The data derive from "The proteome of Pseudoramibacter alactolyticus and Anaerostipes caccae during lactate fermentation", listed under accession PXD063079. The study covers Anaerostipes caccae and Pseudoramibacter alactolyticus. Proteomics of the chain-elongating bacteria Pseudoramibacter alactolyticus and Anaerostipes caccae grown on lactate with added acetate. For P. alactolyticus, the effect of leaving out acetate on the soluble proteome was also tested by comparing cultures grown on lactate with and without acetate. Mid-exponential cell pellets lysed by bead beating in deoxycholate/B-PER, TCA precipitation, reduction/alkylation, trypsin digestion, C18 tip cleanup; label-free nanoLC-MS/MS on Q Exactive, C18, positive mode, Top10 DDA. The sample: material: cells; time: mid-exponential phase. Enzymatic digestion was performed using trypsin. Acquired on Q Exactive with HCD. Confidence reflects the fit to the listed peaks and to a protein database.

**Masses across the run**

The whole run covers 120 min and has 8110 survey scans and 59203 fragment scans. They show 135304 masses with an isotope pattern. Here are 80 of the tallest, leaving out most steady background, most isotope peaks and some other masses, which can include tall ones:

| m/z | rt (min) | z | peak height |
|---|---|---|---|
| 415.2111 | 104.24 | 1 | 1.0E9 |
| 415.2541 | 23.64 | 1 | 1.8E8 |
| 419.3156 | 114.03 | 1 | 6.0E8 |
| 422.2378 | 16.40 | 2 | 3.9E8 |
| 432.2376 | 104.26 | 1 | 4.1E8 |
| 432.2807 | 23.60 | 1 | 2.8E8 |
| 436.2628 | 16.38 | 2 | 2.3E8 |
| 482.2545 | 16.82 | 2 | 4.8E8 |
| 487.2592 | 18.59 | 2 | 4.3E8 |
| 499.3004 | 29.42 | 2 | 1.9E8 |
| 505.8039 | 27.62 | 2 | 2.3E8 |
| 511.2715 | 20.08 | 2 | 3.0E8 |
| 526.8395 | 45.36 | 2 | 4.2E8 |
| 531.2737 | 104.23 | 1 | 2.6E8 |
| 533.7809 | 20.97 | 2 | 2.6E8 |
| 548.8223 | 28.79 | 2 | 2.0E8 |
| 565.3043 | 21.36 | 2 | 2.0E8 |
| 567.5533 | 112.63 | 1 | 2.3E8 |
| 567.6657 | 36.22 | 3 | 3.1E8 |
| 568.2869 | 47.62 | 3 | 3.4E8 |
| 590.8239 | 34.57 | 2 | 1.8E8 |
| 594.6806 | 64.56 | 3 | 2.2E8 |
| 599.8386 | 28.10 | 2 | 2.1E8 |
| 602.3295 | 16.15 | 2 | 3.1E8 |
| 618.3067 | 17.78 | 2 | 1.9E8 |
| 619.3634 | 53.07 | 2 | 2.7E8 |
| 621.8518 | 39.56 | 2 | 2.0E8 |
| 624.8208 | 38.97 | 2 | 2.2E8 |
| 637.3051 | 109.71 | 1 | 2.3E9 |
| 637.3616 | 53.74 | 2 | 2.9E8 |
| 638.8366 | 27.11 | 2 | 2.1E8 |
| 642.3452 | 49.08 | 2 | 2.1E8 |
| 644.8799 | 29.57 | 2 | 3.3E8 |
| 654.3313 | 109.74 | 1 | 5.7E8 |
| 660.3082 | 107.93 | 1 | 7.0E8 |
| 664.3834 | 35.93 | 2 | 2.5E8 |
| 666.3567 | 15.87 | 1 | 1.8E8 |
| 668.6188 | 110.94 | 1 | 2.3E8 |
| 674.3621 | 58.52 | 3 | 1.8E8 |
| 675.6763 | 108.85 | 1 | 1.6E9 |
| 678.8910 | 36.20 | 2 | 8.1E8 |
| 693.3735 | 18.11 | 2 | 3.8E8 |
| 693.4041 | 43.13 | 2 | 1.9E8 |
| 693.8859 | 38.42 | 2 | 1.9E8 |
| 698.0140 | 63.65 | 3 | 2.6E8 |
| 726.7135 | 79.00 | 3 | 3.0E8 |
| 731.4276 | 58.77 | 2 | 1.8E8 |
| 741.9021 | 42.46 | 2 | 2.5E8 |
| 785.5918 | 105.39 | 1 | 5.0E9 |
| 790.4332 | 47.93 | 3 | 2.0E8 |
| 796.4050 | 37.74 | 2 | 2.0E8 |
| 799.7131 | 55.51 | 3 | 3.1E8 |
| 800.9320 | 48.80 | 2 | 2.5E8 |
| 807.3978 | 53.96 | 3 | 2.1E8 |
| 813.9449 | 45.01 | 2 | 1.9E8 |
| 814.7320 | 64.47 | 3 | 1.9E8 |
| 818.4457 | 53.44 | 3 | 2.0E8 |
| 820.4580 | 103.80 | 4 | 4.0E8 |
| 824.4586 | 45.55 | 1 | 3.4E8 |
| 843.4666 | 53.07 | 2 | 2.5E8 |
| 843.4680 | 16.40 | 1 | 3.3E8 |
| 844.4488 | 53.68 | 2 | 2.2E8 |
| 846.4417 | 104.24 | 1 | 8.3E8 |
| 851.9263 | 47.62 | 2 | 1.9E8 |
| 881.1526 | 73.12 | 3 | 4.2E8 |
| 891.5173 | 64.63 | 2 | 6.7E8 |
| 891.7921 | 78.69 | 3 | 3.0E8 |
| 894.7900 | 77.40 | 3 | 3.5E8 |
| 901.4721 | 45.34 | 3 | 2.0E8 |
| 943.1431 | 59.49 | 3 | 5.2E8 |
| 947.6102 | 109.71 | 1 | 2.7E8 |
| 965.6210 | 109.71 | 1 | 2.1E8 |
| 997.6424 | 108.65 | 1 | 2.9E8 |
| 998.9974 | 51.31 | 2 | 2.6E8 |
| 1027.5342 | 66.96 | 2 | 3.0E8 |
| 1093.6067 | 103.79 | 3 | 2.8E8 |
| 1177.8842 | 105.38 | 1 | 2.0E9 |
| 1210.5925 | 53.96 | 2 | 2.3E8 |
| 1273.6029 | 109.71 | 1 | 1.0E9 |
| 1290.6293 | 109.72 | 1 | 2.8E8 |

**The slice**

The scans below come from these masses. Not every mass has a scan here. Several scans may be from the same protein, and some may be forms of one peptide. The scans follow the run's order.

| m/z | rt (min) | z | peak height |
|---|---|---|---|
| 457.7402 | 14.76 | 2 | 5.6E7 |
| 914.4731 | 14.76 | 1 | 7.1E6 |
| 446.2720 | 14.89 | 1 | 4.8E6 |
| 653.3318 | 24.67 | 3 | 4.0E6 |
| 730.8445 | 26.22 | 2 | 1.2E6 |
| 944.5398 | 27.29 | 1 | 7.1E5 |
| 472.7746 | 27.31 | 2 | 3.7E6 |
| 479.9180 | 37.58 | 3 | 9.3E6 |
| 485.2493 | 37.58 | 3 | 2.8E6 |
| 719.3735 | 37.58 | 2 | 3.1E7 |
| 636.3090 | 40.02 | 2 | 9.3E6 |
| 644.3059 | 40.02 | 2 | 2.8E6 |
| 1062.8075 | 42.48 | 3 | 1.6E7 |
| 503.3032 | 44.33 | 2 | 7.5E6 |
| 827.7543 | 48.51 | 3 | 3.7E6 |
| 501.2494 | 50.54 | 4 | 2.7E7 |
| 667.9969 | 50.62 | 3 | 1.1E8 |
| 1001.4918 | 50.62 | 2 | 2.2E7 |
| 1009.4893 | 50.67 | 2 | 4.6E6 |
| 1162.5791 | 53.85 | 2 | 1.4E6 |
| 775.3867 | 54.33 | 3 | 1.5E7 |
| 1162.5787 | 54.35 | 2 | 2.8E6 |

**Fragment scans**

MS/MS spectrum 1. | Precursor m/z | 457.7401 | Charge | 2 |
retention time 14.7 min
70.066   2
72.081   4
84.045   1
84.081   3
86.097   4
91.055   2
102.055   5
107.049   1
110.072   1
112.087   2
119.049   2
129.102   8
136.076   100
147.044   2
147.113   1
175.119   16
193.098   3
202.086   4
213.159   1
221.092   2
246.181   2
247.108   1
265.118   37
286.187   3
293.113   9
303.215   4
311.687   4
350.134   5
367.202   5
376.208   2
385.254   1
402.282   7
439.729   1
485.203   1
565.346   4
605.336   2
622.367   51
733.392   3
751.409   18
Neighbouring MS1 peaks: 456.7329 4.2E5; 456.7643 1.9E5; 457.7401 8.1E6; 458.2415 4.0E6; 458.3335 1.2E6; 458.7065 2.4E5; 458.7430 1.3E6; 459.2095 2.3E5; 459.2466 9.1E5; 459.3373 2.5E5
Ion assignments: y(1)+ at 175.119; y(2)+ at 303.215; y(3)+ at 402.282; y(4)+ at 565.346; y(5)+ at 622.367; y(5)++ at 311.687; y(6)+ at 751.409; y(6)++ at 376.208; b(2)+ at 293.113; b(3)+ at 350.134; y(2)-NH3+ at 286.187; y(3)-NH3+ at 385.254; y(5)-NH3+ at 605.336; y(6)-H2O+ at 733.392; y(6)-H2O++ at 367.202; a(2)+ at 265.118; internal GY-CO at 193.098; internal GY at 221.092; imm(V) at 72.081; imm(E-H2O) at 84.045; imm(K-NH3) at 84.081; imm(E) at 102.055; imm(R-NH3) at 112.087; imm(Y) at 136.076
What it could be:
1. YEGYVKR 0.99

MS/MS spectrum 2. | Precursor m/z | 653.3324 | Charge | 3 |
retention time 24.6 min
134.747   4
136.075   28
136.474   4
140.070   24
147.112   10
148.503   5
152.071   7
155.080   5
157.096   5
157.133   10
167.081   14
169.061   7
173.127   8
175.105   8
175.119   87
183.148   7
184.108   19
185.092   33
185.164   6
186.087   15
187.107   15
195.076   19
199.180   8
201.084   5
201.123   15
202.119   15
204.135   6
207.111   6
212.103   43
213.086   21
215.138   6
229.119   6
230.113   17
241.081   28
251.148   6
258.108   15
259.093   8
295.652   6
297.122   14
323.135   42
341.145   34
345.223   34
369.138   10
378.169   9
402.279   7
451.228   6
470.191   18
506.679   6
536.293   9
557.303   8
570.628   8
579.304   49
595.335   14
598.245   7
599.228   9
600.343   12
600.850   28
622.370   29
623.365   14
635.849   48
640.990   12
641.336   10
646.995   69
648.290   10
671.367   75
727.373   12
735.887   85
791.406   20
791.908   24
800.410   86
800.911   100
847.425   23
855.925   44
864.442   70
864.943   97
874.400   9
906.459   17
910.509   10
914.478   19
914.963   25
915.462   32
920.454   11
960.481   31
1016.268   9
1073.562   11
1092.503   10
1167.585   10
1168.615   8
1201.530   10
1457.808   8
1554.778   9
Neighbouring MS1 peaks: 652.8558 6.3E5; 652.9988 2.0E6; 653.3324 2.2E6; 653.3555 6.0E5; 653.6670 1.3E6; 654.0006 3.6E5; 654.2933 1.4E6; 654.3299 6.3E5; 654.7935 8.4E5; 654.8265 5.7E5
Ion assignments: y(1)+ at 175.119; y(3)+ at 402.279; y(5)+ at 622.370; y(7)+ at 914.478; y(9)++ at 579.304; y(10)++ at 635.849; y(11)++ at 671.367; y(12)++ at 735.887; y(13)++ at 800.410; y(14)++ at 864.442; y(15)++ at 914.963; b(2)+ at 230.113; y(12)-NH3++ at 727.373; y(13)-H2O++ at 791.406; y(14)-NH3++ at 855.925; y(15)-NH3++ at 906.459; b(2)-H2O+ at 212.103; b(2)-NH3+ at 213.086; b(3)-NH3+ at 341.145; b(4)-NH3+ at 470.191; b(5)-H2O+ at 598.245; b(5)-NH3+ at 599.228; a(2)+ at 202.119; p-H2O+++ at 646.995; internal IS-CO at 173.127; internal IS at 201.123; internal EE-H2O at 241.081; internal QE at 258.108; internal EE at 259.093; imm(Y) at 136.075; y(13)-H2O++ isotope at 791.908; y(13)++ isotope at 800.911; y(14)++ isotope at 864.943; y(15)++ isotope at 915.462
What it could be:
1. QTQEEAISRYEGYVKR selected as M+1 0.99

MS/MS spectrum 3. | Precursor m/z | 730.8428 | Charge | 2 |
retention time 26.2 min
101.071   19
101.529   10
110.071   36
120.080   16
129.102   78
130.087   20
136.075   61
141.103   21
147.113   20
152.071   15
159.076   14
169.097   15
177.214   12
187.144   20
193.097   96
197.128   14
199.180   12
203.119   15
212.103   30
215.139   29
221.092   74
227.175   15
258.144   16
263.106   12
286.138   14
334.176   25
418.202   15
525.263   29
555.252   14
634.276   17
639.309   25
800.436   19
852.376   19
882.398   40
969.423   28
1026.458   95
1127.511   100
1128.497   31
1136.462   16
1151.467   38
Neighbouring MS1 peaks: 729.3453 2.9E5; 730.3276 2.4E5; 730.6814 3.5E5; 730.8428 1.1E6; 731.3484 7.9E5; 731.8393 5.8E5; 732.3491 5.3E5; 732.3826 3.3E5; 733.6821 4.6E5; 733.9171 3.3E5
Ion assignments: y(1)+ at 147.113; y(4)+ at 525.263; y(5)+ at 639.309; y(7)+ at 882.398; y(8)+ at 969.423; y(9)+ at 1026.458; y(10)+ at 1127.511; b(2)+ at 221.092; b(3)+ at 334.176; y(1)-H2O+ at 129.102; y(1)-NH3+ at 130.087; y(2)-NH3+ at 258.144; y(10)-H2O++ at 555.252; a(2)+ at 193.097; internal TG at 159.076; internal IT-CO at 187.144; internal IT-H2O at 197.128; internal IT at 215.139; imm(Q) at 101.071; imm(Y) at 136.075
What it could be:
1. GYITGSGWNSYQK 0.99

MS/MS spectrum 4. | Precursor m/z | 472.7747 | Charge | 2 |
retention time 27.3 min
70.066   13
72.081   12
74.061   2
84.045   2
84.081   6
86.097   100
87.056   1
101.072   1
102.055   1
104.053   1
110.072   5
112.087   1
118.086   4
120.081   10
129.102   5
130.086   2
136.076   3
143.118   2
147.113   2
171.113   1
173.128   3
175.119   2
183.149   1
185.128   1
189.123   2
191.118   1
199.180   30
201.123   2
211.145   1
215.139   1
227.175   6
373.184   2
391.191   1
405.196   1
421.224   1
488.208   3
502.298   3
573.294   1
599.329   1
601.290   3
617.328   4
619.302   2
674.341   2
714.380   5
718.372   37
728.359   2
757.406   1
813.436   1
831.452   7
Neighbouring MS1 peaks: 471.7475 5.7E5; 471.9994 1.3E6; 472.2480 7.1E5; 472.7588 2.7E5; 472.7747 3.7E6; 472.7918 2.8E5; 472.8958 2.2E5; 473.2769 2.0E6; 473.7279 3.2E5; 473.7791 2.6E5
Ion assignments: y(1)+ at 118.086; y(4)+ at 502.298; y(5)+ at 617.328; y(6)+ at 718.372; y(7)+ at 831.452; b(2)+ at 227.175; b(6)+ at 714.380; y(7)-H2O+ at 813.436; a(2)+ at 199.180; internal LT at 215.139; internal TDR at 373.184; internal TDRD at 488.208; imm(V) at 72.081; imm(T) at 74.061; imm(L/I) at 86.097; imm(R-NH3) at 112.087
What it could be:
1. LLTDRDIV 0.95

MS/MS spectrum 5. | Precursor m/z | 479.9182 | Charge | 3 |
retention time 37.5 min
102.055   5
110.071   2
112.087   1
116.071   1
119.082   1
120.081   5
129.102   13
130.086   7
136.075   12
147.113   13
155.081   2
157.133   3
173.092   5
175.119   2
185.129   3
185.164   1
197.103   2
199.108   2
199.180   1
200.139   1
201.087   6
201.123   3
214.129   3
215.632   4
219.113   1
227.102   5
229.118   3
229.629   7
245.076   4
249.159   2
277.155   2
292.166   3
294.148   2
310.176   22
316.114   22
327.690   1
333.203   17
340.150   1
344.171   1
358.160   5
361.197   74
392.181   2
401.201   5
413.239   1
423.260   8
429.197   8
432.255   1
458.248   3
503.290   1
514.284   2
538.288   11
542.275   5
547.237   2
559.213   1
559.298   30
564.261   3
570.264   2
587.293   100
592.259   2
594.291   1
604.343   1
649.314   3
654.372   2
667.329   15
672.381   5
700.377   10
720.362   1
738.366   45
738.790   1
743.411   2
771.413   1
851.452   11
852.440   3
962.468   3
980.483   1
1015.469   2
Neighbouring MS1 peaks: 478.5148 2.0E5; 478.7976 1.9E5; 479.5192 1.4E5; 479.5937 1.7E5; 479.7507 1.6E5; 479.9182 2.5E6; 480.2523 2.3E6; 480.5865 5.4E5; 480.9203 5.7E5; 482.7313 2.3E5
Ion assignments: y(1)+ at 147.113; y(2)+ at 310.176; y(3)+ at 423.260; y(4)+ at 538.288; y(5)+ at 667.329; y(6)+ at 738.366; y(7)+ at 851.452; y(8)+ at 980.483; b(2)+ at 214.129; b(3)+ at 361.197; b(4)+ at 458.248; b(4)++ at 229.629; b(5)+ at 587.293; b(5)++ at 294.148; b(6)+ at 700.377; b(7)+ at 771.413; y(1)-H2O+ at 129.102; y(1)-NH3+ at 130.086; y(2)-H2O+ at 292.166; y(5)-H2O+ at 649.314; b(2)-NH3+ at 197.103; b(3)-NH3+ at 344.171; b(5)-NH3+ at 570.264; a(3)+ at 333.203; a(5)+ at 559.298; a(6)+ at 672.381; internal IA-CO at 157.133; internal AE-CO at 173.092; internal IA at 185.129; internal PE-CO at 199.108; internal AE at 201.087; internal DL-CO at 201.123; internal PE at 227.102; internal DL at 229.118; internal ED at 245.076; internal LY-CO at 249.159; internal LY at 277.155; internal AED at 316.114; internal EDL-H2O at 340.150; internal EDL at 358.160; internal DLY at 392.181; internal IAED at 429.197; imm(E) at 102.055; imm(R-NH3) at 112.087; imm(F) at 120.081; imm(Y) at 136.075
What it could be:
1. RGFPEIAEDLYK 0.99

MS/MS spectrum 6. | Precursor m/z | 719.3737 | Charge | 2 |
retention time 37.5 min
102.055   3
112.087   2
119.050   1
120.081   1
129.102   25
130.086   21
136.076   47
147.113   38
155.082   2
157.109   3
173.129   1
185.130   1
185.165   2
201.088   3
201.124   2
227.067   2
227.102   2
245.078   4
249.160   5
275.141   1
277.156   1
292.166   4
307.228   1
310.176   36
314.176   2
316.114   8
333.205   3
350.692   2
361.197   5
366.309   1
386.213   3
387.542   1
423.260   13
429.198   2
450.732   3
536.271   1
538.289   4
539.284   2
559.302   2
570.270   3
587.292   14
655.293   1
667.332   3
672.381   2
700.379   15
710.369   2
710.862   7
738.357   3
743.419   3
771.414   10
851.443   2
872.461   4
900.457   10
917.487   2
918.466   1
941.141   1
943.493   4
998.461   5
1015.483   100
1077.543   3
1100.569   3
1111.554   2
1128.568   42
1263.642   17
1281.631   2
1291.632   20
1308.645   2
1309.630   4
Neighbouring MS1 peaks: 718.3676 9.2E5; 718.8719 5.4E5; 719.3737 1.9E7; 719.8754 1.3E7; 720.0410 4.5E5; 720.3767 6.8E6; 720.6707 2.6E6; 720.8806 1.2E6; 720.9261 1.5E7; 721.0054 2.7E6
Same neutral mass as scan 5, in a different charge state and at about the same time. Recurring here: scan 5's b(7)+, y(1)+, y(2)+, y(3)+, y(4)+, y(5)+, y(6)+ and y(7)+.
Ion assignments: y(1)+ at 147.113; y(2)+ at 310.176; y(3)+ at 423.260; y(4)+ at 538.289; y(5)+ at 667.332; y(6)+ at 738.357; y(7)+ at 851.443; y(9)+ at 1077.543; y(11)+ at 1281.631; b(3)+ at 361.197; b(5)+ at 587.292; b(6)+ at 700.379; b(6)++ at 350.692; b(7)+ at 771.414; b(7)++ at 386.213; b(8)+ at 900.457; b(8)++ at 450.732; b(9)+ at 1015.483; b(10)+ at 1128.568; b(11)+ at 1291.632; y(1)-H2O+ at 129.102; y(1)-NH3+ at 130.086; y(2)-H2O+ at 292.166; b(5)-NH3+ at 570.270; b(9)-NH3+ at 998.461; b(10)-NH3+ at 1111.554; a(3)+ at 333.205; a(5)+ at 559.302; a(6)+ at 672.381; a(7)+ at 743.419; a(8)+ at 872.461; a(10)+ at 1100.569; a(11)+ at 1263.642; p-H2O++ at 710.369; p-NH3++ at 710.862; internal IA at 185.130; internal AE at 201.088; internal ED-H2O at 227.067; internal PE at 227.102; internal ED at 245.078; internal LY-CO at 249.160; internal LY at 277.156; internal AED at 316.114; internal IAED at 429.198; internal PEIAED at 655.293; imm(E) at 102.055; imm(R-NH3) at 112.087; imm(F) at 120.081; imm(Y) at 136.076
What it could be:
1. RGFPEIAEDLYK 0.99

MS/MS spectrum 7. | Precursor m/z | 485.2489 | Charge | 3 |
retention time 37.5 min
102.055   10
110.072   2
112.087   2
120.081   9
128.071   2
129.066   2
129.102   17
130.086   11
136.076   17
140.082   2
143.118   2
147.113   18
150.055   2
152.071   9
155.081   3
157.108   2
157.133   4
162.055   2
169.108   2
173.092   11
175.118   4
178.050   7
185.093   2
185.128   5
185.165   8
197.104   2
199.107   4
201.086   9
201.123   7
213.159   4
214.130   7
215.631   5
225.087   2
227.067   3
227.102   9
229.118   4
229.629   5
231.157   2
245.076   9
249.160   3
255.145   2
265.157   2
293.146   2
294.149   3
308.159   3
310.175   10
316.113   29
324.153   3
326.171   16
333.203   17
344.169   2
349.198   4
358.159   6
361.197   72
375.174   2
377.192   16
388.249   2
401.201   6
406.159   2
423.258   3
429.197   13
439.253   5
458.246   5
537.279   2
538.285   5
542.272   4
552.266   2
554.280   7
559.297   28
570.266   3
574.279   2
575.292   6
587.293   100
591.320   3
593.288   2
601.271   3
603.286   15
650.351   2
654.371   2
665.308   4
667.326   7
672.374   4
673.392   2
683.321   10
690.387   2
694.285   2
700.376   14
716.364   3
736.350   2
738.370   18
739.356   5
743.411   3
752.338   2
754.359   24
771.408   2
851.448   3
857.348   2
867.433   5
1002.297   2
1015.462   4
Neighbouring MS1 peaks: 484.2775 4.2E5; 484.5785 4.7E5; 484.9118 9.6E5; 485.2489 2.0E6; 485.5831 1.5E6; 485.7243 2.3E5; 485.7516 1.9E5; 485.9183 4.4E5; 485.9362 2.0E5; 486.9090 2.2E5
Ion assignments: none made
What it could be: unassigned

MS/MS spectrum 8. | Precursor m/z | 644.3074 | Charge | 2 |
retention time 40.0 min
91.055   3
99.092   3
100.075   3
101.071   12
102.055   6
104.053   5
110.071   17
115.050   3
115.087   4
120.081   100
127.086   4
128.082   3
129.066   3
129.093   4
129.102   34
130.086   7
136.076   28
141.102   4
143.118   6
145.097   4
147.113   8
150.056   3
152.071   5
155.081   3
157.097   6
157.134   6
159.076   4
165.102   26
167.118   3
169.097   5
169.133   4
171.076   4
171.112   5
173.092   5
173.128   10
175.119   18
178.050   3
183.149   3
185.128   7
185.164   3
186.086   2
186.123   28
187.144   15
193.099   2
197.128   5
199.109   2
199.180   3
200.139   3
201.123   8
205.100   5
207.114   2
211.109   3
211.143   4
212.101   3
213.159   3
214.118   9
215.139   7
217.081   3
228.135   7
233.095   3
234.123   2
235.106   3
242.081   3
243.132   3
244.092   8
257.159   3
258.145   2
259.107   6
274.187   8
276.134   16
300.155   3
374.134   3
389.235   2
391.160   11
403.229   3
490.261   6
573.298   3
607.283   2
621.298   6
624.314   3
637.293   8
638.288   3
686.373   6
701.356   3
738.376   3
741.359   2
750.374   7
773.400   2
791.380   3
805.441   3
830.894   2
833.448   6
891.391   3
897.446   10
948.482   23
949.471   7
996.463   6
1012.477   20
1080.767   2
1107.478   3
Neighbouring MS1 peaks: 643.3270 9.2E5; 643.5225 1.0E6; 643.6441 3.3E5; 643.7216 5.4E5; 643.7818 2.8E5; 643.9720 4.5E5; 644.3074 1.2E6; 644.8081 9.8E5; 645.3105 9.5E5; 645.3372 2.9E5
Ion assignments: y(1)+ at 175.119; y(2)+ at 274.187; y(3)+ at 403.229; y(4)+ at 490.261; y(5)+ at 637.293; y(6)+ at 750.374; y(7)+ at 897.446; y(8)+ at 1012.477; b(2)+ at 276.134; b(3)+ at 391.160; y(2)-NH3+ at 257.159; y(5)-CH4SO+ at 573.298; y(7)-CH4SO+ at 833.448; y(8)-CH4SO+ at 948.482; b(2)-NH3+ at 259.107; b(3)-NH3+ at 374.134; imm(Q) at 101.071; imm(E) at 102.055; imm(M) at 104.053; imm(F) at 120.081
What it could be:
1. FQDFIM(ox)SEVR 0.99

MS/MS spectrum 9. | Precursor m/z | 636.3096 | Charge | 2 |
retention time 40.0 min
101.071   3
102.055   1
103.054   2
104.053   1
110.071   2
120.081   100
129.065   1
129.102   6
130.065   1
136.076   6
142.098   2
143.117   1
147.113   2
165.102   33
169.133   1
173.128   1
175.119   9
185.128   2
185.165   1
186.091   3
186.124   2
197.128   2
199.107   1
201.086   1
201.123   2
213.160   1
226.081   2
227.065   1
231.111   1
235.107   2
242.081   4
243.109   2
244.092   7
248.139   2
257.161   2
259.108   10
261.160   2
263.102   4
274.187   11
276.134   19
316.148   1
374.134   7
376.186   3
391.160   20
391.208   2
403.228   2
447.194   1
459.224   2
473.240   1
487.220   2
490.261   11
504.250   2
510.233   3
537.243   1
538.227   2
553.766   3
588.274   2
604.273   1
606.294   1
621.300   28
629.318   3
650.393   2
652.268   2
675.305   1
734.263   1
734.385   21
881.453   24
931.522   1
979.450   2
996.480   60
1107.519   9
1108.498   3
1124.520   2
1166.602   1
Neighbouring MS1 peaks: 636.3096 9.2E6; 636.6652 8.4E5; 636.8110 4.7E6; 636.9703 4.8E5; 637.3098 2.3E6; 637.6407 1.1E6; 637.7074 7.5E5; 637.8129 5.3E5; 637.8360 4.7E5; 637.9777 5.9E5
Relative to scan 8, the neutral mass is about 16.00 Da lighter. The peaks in common include that scan's b(2)+, b(3)+, y(1)+, y(2)+, y(3)+ and y(4)+. Shifted by that mass: that scan's y(5)+ to 621.300, y(6)+ to 734.385, y(7)+ to 881.453, y(8)+ to 996.480.
Ion assignments: y(1)+ at 175.119; y(2)+ at 274.187; y(3)+ at 403.228; y(4)+ at 490.261; y(5)+ at 621.300; y(6)+ at 734.385; y(7)+ at 881.453; y(8)+ at 996.480; b(2)+ at 276.134; b(3)+ at 391.160; b(4)+ at 538.227; y(2)-NH3+ at 257.161; y(5)-NH3+ at 604.273; y(8)-NH3+ at 979.450; y(9)-NH3+ at 1107.519; y(9)-H2O++ at 553.766; b(2)-NH3+ at 259.108; b(3)-NH3+ at 374.134; a(2)+ at 248.139; a(4)+ at 510.233; internal DF-CO at 235.107; internal QD at 244.092; internal FI at 261.160; internal DF at 263.102; internal SEV at 316.148; internal DFI at 376.186; imm(Q) at 101.071; imm(E) at 102.055; imm(M) at 104.053; imm(F) at 120.081
What it could be:
1. FQDFIMSEVR 0.99

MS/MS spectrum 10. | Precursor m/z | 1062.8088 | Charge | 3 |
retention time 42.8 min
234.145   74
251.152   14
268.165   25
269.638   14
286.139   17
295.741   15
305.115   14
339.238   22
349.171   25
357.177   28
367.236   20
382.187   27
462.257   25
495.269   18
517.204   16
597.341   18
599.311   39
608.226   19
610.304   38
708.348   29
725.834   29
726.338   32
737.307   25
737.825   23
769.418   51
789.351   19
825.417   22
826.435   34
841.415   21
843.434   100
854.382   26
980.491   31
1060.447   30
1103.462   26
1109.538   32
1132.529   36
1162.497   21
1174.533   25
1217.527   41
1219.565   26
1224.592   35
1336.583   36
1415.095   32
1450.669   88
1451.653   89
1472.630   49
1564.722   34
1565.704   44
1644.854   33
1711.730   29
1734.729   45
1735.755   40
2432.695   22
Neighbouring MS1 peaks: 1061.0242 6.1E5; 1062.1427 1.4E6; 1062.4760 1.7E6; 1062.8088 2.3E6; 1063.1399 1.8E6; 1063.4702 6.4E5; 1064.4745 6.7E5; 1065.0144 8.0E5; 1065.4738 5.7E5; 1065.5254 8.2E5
Ion assignments: y(2)+ at 234.145; y(3)+ at 349.171; y(4)+ at 462.257; y(5)+ at 599.311; y(7)+ at 843.434; y(8)+ at 980.491; y(9)+ at 1109.538; y(12)+ at 1450.669; y(12)++ at 725.834; y(13)+ at 1565.704; y(22)++ at 1415.095; y(23)++ at 1472.630; b(4)+ at 357.177; b(5)+ at 517.204; b(7)+ at 737.307; b(9)+ at 1060.447; b(11)+ at 1336.583; b(14)+ at 1735.755; b(18)++ at 1103.462; y(7)-H2O+ at 825.417; internal HL at 251.152; internal AVD at 286.139; internal HPF at 382.187; internal PFHL at 495.269; internal PFHLD at 610.304; y(12)++ isotope at 726.338
What it could be:
1. AAVDC(cam)GYWHLYHFN(deam)PEDEHPFHLDSK selected as M+1 0.75
2. AAVDC(cam)GYWHLYHFNPEDEHPFHLDSK selected as M+2 0.15
A deamidated peptide is hard to tell from a heavier isotope of the unmodified one.

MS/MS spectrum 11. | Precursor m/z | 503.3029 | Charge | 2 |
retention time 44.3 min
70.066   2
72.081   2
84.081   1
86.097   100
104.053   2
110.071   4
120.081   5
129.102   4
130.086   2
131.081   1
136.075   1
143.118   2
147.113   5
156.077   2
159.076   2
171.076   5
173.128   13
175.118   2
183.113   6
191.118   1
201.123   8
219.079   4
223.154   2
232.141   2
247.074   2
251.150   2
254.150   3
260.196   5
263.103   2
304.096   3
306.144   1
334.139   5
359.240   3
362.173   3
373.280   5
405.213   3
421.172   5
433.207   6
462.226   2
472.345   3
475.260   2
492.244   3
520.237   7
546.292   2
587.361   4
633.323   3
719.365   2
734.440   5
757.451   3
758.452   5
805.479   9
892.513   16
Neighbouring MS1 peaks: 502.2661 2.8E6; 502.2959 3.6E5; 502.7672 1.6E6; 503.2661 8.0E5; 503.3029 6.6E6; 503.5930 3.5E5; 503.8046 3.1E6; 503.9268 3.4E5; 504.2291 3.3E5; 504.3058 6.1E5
Ion assignments: y(1)+ at 147.113; y(2)+ at 260.196; y(3)+ at 373.280; y(4)+ at 472.345; y(6)+ at 734.440; y(7)+ at 805.479; y(8)+ at 892.513; b(2)+ at 201.123; b(6)+ at 633.323; y(1)-H2O+ at 129.102; y(1)-NH3+ at 130.086; b(2)-H2O+ at 183.113; b(3)-H2O+ at 254.150; a(2)+ at 173.128; internal SA-CO at 131.081; internal SA at 159.076; internal FD at 263.103; internal SAF at 306.144; internal AFD at 334.139; internal FDV at 362.173; internal SAFD at 421.172; internal AFDV at 433.207; imm(V) at 72.081; imm(K-NH3) at 84.081; imm(L/I) at 86.097; imm(F) at 120.081
What it could be:
1. ISAFDVILK 0.99

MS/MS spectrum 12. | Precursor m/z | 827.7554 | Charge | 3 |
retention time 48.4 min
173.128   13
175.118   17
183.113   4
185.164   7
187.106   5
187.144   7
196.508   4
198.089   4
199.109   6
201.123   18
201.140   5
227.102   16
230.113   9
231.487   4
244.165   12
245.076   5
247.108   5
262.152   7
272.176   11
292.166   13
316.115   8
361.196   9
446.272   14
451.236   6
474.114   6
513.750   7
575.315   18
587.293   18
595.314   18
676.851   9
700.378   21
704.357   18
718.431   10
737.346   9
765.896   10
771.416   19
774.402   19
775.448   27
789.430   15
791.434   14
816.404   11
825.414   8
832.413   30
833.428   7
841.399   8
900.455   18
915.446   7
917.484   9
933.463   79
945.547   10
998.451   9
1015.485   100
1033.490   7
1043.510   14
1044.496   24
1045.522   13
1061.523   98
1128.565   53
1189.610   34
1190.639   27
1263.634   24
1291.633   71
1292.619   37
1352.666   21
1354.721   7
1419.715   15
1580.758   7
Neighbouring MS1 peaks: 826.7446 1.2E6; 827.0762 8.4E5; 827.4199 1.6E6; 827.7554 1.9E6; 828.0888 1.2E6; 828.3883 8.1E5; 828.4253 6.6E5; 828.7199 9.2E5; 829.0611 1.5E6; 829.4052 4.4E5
Ion assignments: y(1)+ at 175.118; y(2)+ at 262.152; y(4)+ at 446.272; y(5)+ at 575.315; y(6)+ at 704.357; y(7)+ at 832.413; y(8)+ at 933.463; y(9)+ at 1061.523; y(10)+ at 1189.610; y(10)++ at 595.314; y(11)+ at 1352.666; y(11)++ at 676.851; b(3)+ at 361.196; b(5)+ at 587.293; b(6)+ at 700.378; b(7)+ at 771.416; b(8)+ at 900.455; b(9)+ at 1015.485; b(10)+ at 1128.565; b(11)+ at 1291.633; b(12)+ at 1419.715; b(13)++ at 774.402; y(8)-H2O+ at 915.446; y(9)-H2O+ at 1043.510; y(9)-NH3+ at 1044.496; b(9)-NH3+ at 998.451; b(13)-NH3++ at 765.896; b(14)-NH3++ at 816.404; a(11)+ at 1263.634; internal IS-CO at 173.128; internal IS-H2O at 183.113; internal PE-CO at 199.109; internal IS at 201.123; internal PE at 227.102; internal QT at 230.113; internal ED at 245.076; internal YK at 292.166; internal AED at 316.115
What it could be:
1. RGFPEIAEDLYKQTQEEAISR selected as M+1 0.99

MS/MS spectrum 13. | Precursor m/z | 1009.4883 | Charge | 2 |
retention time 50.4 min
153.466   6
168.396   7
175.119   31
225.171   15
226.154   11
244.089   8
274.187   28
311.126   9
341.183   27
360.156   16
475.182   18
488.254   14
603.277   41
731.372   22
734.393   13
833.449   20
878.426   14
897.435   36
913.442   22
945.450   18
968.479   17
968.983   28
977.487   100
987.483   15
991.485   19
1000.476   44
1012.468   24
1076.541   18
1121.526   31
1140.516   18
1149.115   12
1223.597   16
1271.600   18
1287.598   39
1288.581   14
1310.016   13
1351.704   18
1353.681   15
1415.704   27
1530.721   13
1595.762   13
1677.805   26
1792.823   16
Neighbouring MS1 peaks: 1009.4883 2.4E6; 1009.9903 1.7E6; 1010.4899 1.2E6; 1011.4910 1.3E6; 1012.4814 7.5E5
Relative to scan 8, the neutral mass is about 730.36 Da heavier. The peaks in common include that scan's y(1)+, y(2)+, y(7)+ and y(8)+. Moved by the same mass: that scan's b(3)+ to 1121.526 (b(9)+ here).
Ion assignments: y(1)+ at 175.119; y(2)+ at 274.187; y(7)+ at 897.435; y(8)+ at 1012.468; y(9)+ at 1140.516; y(10)+ at 1287.598; y(11)+ at 1415.704; y(12)+ at 1530.721; y(13)+ at 1677.805; y(14)+ at 1792.823; y(15)++ at 945.450; b(2)+ at 226.154; b(3)+ at 341.183; b(4)+ at 488.254; b(5)+ at 603.277; b(6)+ at 731.372; b(7)+ at 878.426; b(9)+ at 1121.526; y(7)-CH4SO+ at 833.449; y(9)-CH4SO+ at 1076.541; y(10)-CH4SO+ at 1223.597; y(11)-CH4SO+ at 1351.704; b(15)-H2O++ at 913.442; p-CH4SO++ at 977.487; p-H2O++ at 1000.476; internal PDF at 360.156; internal PDFD at 475.182
What it could be:
1. KPDFDKFQDFIM(ox)SEVR 0.99

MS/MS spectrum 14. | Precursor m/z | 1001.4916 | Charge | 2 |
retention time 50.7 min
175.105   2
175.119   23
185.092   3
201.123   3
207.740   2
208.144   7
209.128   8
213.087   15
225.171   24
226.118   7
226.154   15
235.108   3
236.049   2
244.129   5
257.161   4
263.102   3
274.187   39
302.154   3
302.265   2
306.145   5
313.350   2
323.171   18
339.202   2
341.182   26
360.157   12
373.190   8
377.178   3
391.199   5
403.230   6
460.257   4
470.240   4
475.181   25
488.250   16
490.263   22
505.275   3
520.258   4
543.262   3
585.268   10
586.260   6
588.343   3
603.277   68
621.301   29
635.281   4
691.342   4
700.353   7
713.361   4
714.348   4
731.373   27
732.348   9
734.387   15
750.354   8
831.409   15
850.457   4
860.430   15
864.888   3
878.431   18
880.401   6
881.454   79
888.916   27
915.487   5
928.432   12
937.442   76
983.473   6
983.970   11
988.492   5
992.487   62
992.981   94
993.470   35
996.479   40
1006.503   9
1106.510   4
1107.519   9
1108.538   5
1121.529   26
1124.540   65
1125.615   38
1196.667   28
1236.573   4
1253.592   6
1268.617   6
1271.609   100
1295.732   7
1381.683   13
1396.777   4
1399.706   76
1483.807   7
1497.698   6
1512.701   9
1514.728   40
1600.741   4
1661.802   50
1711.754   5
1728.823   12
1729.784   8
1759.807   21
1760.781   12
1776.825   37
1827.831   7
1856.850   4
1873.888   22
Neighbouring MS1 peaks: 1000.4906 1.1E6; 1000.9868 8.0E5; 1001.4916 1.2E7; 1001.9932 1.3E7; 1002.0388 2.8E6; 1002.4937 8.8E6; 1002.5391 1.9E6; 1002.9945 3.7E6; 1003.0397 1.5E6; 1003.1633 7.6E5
Relative to scan 13, the neutral mass is about 15.99 Da lighter. The peaks in common include that scan's b(3)+, b(4)+, b(5)+, b(6)+, b(7)+, b(9)+, y(1)+ and y(2)+. Moved by the same mass: that scan's y(7)+ to 881.454, y(8)+ to 996.479, y(9)+ to 1124.540, y(10)+ to 1271.609, y(11)+ to 1399.706.
Ion assignments: y(1)+ at 175.119; y(2)+ at 274.187; y(3)+ at 403.230; y(4)+ at 490.263; y(5)+ at 621.301; y(6)+ at 734.387; y(7)+ at 881.454; y(8)+ at 996.479; y(9)+ at 1124.540; y(10)+ at 1271.609; y(11)+ at 1399.706; y(11)++ at 700.353; y(12)+ at 1514.728; y(13)+ at 1661.802; y(13)++ at 831.409; y(14)+ at 1776.825; y(14)++ at 888.916; y(15)+ at 1873.888; y(15)++ at 937.442; b(2)+ at 226.154; b(3)+ at 341.182; b(4)+ at 488.250; b(5)+ at 603.277; b(6)+ at 731.373; b(7)+ at 878.431; b(8)+ at 1006.503; b(9)+ at 1121.529; b(11)+ at 1381.683; b(11)++ at 691.342; b(12)+ at 1512.701; y(2)-NH3+ at 257.161; y(9)-NH3+ at 1107.519; y(10)-H2O+ at 1253.592; y(12)-NH3+ at 1497.698; y(14)-NH3+ at 1759.807; y(14)-NH3++ at 880.401; y(15)-NH3+ at 1856.850; y(15)-H2O++ at 928.432; b(2)-H2O+ at 208.144; b(2)-NH3+ at 209.128; b(3)-H2O+ at 323.171; b(4)-H2O+ at 470.240; b(5)-H2O+ at 585.268; b(6)-H2O+ at 713.361; b(6)-NH3+ at 714.348; b(7)-H2O+ at 860.430; b(8)-H2O+ at 988.492; b(14)-NH3+ at 1711.754; a(4)+ at 460.257; p-H2O++ at 992.487; p-NH3++ at 992.981; internal PD-CO at 185.092; internal PD at 213.087; internal DF-CO at 235.108; internal DK at 244.129; internal DF at 263.102; internal PDF at 360.157; internal FDK at 391.199; internal PDFD at 475.181
What it could be:
1. KPDFDKFQDFIMSEVR 0.99

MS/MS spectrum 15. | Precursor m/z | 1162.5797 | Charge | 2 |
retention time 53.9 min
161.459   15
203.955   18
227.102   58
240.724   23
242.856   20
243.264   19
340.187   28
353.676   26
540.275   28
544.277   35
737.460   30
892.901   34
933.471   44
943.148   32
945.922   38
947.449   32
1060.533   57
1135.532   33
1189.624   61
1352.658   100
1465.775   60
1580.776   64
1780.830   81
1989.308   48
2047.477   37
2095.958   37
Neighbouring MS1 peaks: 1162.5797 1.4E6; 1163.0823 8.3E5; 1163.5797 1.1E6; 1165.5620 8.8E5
Ion assignments: y(8)+ at 933.471; y(10)+ at 1189.624; y(11)+ at 1352.658; y(12)+ at 1465.775; y(13)+ at 1580.776; y(18)++ at 1060.533; b(5)+ at 544.277; b(10)+ at 1135.532; internal PE at 227.102; internal PEI at 340.187
What it could be:
1. GFPEIAEDLYKQTQEEAISR 0.90

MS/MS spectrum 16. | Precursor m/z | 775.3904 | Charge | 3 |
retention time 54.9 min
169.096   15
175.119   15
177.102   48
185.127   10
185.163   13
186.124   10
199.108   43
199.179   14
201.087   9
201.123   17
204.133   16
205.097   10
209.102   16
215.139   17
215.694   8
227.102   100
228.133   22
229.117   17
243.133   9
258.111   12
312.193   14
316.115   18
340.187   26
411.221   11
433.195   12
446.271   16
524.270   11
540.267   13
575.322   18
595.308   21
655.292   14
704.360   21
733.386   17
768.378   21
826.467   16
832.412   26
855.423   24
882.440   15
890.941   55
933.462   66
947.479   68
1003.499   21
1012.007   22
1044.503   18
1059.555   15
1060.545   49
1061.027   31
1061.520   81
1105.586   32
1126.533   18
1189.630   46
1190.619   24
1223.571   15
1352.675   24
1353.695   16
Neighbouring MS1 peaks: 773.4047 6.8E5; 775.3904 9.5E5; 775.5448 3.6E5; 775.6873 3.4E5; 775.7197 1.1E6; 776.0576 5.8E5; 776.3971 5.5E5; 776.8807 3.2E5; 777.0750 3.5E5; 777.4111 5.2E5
The same neutral mass as scan 15, in a different charge state. Shared peaks include that scan's y(8)+, y(10)+, y(11)+ and y(18)++.
Ion assignments: y(1)+ at 175.119; y(4)+ at 446.271; y(5)+ at 575.322; y(6)+ at 704.360; y(7)+ at 832.412; y(8)+ at 933.462; y(9)+ at 1061.520; y(10)+ at 1189.630; y(10)++ at 595.308; y(11)+ at 1352.675; y(12)++ at 733.386; y(14)++ at 855.423; y(15)++ at 890.941; y(16)++ at 947.479; y(17)++ at 1012.007; y(18)++ at 1060.545; b(2)+ at 205.097; y(9)-NH3+ at 1044.503; y(15)-NH3++ at 882.440; y(17)-NH3++ at 1003.499; a(2)+ at 177.102; internal IA at 185.127; internal PE-CO at 199.108; internal AE at 201.087; internal IS at 201.123; internal EI-CO at 215.139; internal PE at 227.102; internal DL at 229.117; internal EI at 243.133; internal AED at 316.115; internal PEI at 340.187; internal PEIA at 411.221; internal PEIAE at 540.267; internal PEIAED at 655.292
What it could be:
1. GFPEIAEDLYKQTQEEAISR 0.90

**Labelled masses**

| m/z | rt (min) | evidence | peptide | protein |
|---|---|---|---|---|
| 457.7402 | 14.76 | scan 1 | YEGYVKR | nifJ |
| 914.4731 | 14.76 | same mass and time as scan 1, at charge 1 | YEGYVKR | nifJ |
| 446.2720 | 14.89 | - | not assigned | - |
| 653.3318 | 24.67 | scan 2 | QTQEEAISRYEGYVKR selected as M+1 | nifJ |
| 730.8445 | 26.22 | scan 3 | GYITGSGWNSYQK | purC |
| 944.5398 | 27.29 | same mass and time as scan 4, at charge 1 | LLTDRDIV | purC |
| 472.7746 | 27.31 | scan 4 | LLTDRDIV | purC |
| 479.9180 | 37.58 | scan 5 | RGFPEIAEDLYK | nifJ |
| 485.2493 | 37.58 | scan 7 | not assigned | - |
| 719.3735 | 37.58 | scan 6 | RGFPEIAEDLYK | nifJ |
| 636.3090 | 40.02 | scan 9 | FQDFIMSEVR | nifJ |
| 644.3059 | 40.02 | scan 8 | FQDFIM(ox)SEVR | nifJ |
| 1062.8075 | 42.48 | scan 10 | AAVDC(cam)GYWHLYHFN(deam)PEDEHPFHLDSK selected as M+1 (uncertain) | nifJ |
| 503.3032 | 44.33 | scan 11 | ISAFDVILK | purC |
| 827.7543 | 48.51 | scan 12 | RGFPEIAEDLYKQTQEEAISR selected as M+1 | nifJ |
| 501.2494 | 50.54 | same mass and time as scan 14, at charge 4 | KPDFDKFQDFIMSEVR | nifJ |
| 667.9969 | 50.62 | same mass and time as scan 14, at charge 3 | KPDFDKFQDFIMSEVR | nifJ |
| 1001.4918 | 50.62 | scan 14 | KPDFDKFQDFIMSEVR | nifJ |
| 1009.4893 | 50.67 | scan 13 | KPDFDKFQDFIM(ox)SEVR | nifJ |
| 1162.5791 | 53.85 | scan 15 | GFPEIAEDLYKQTQEEAISR | nifJ |
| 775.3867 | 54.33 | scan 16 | GFPEIAEDLYKQTQEEAISR | nifJ |
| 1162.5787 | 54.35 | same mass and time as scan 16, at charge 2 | GFPEIAEDLYKQTQEEAISR | nifJ |

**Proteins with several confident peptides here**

- Scans 1, 2, 5, 6, 8, 9, 10, 12, 13, 14, 15 and 16: 8 peptides of Pyruvate:ferredoxin oxidoreductase (nifJ, E6MEU9). These scans cover residues 1099-1140 and 1146-1173 of its 1175 residues.
- Scans 3, 4 and 11: 3 peptides of Phosphoribosylaminoimidazole-succinocarboxamide synthase (purC, E6MEE7). These scans cover residues 40-48, 115-127 and 293-300 of its 300 residues.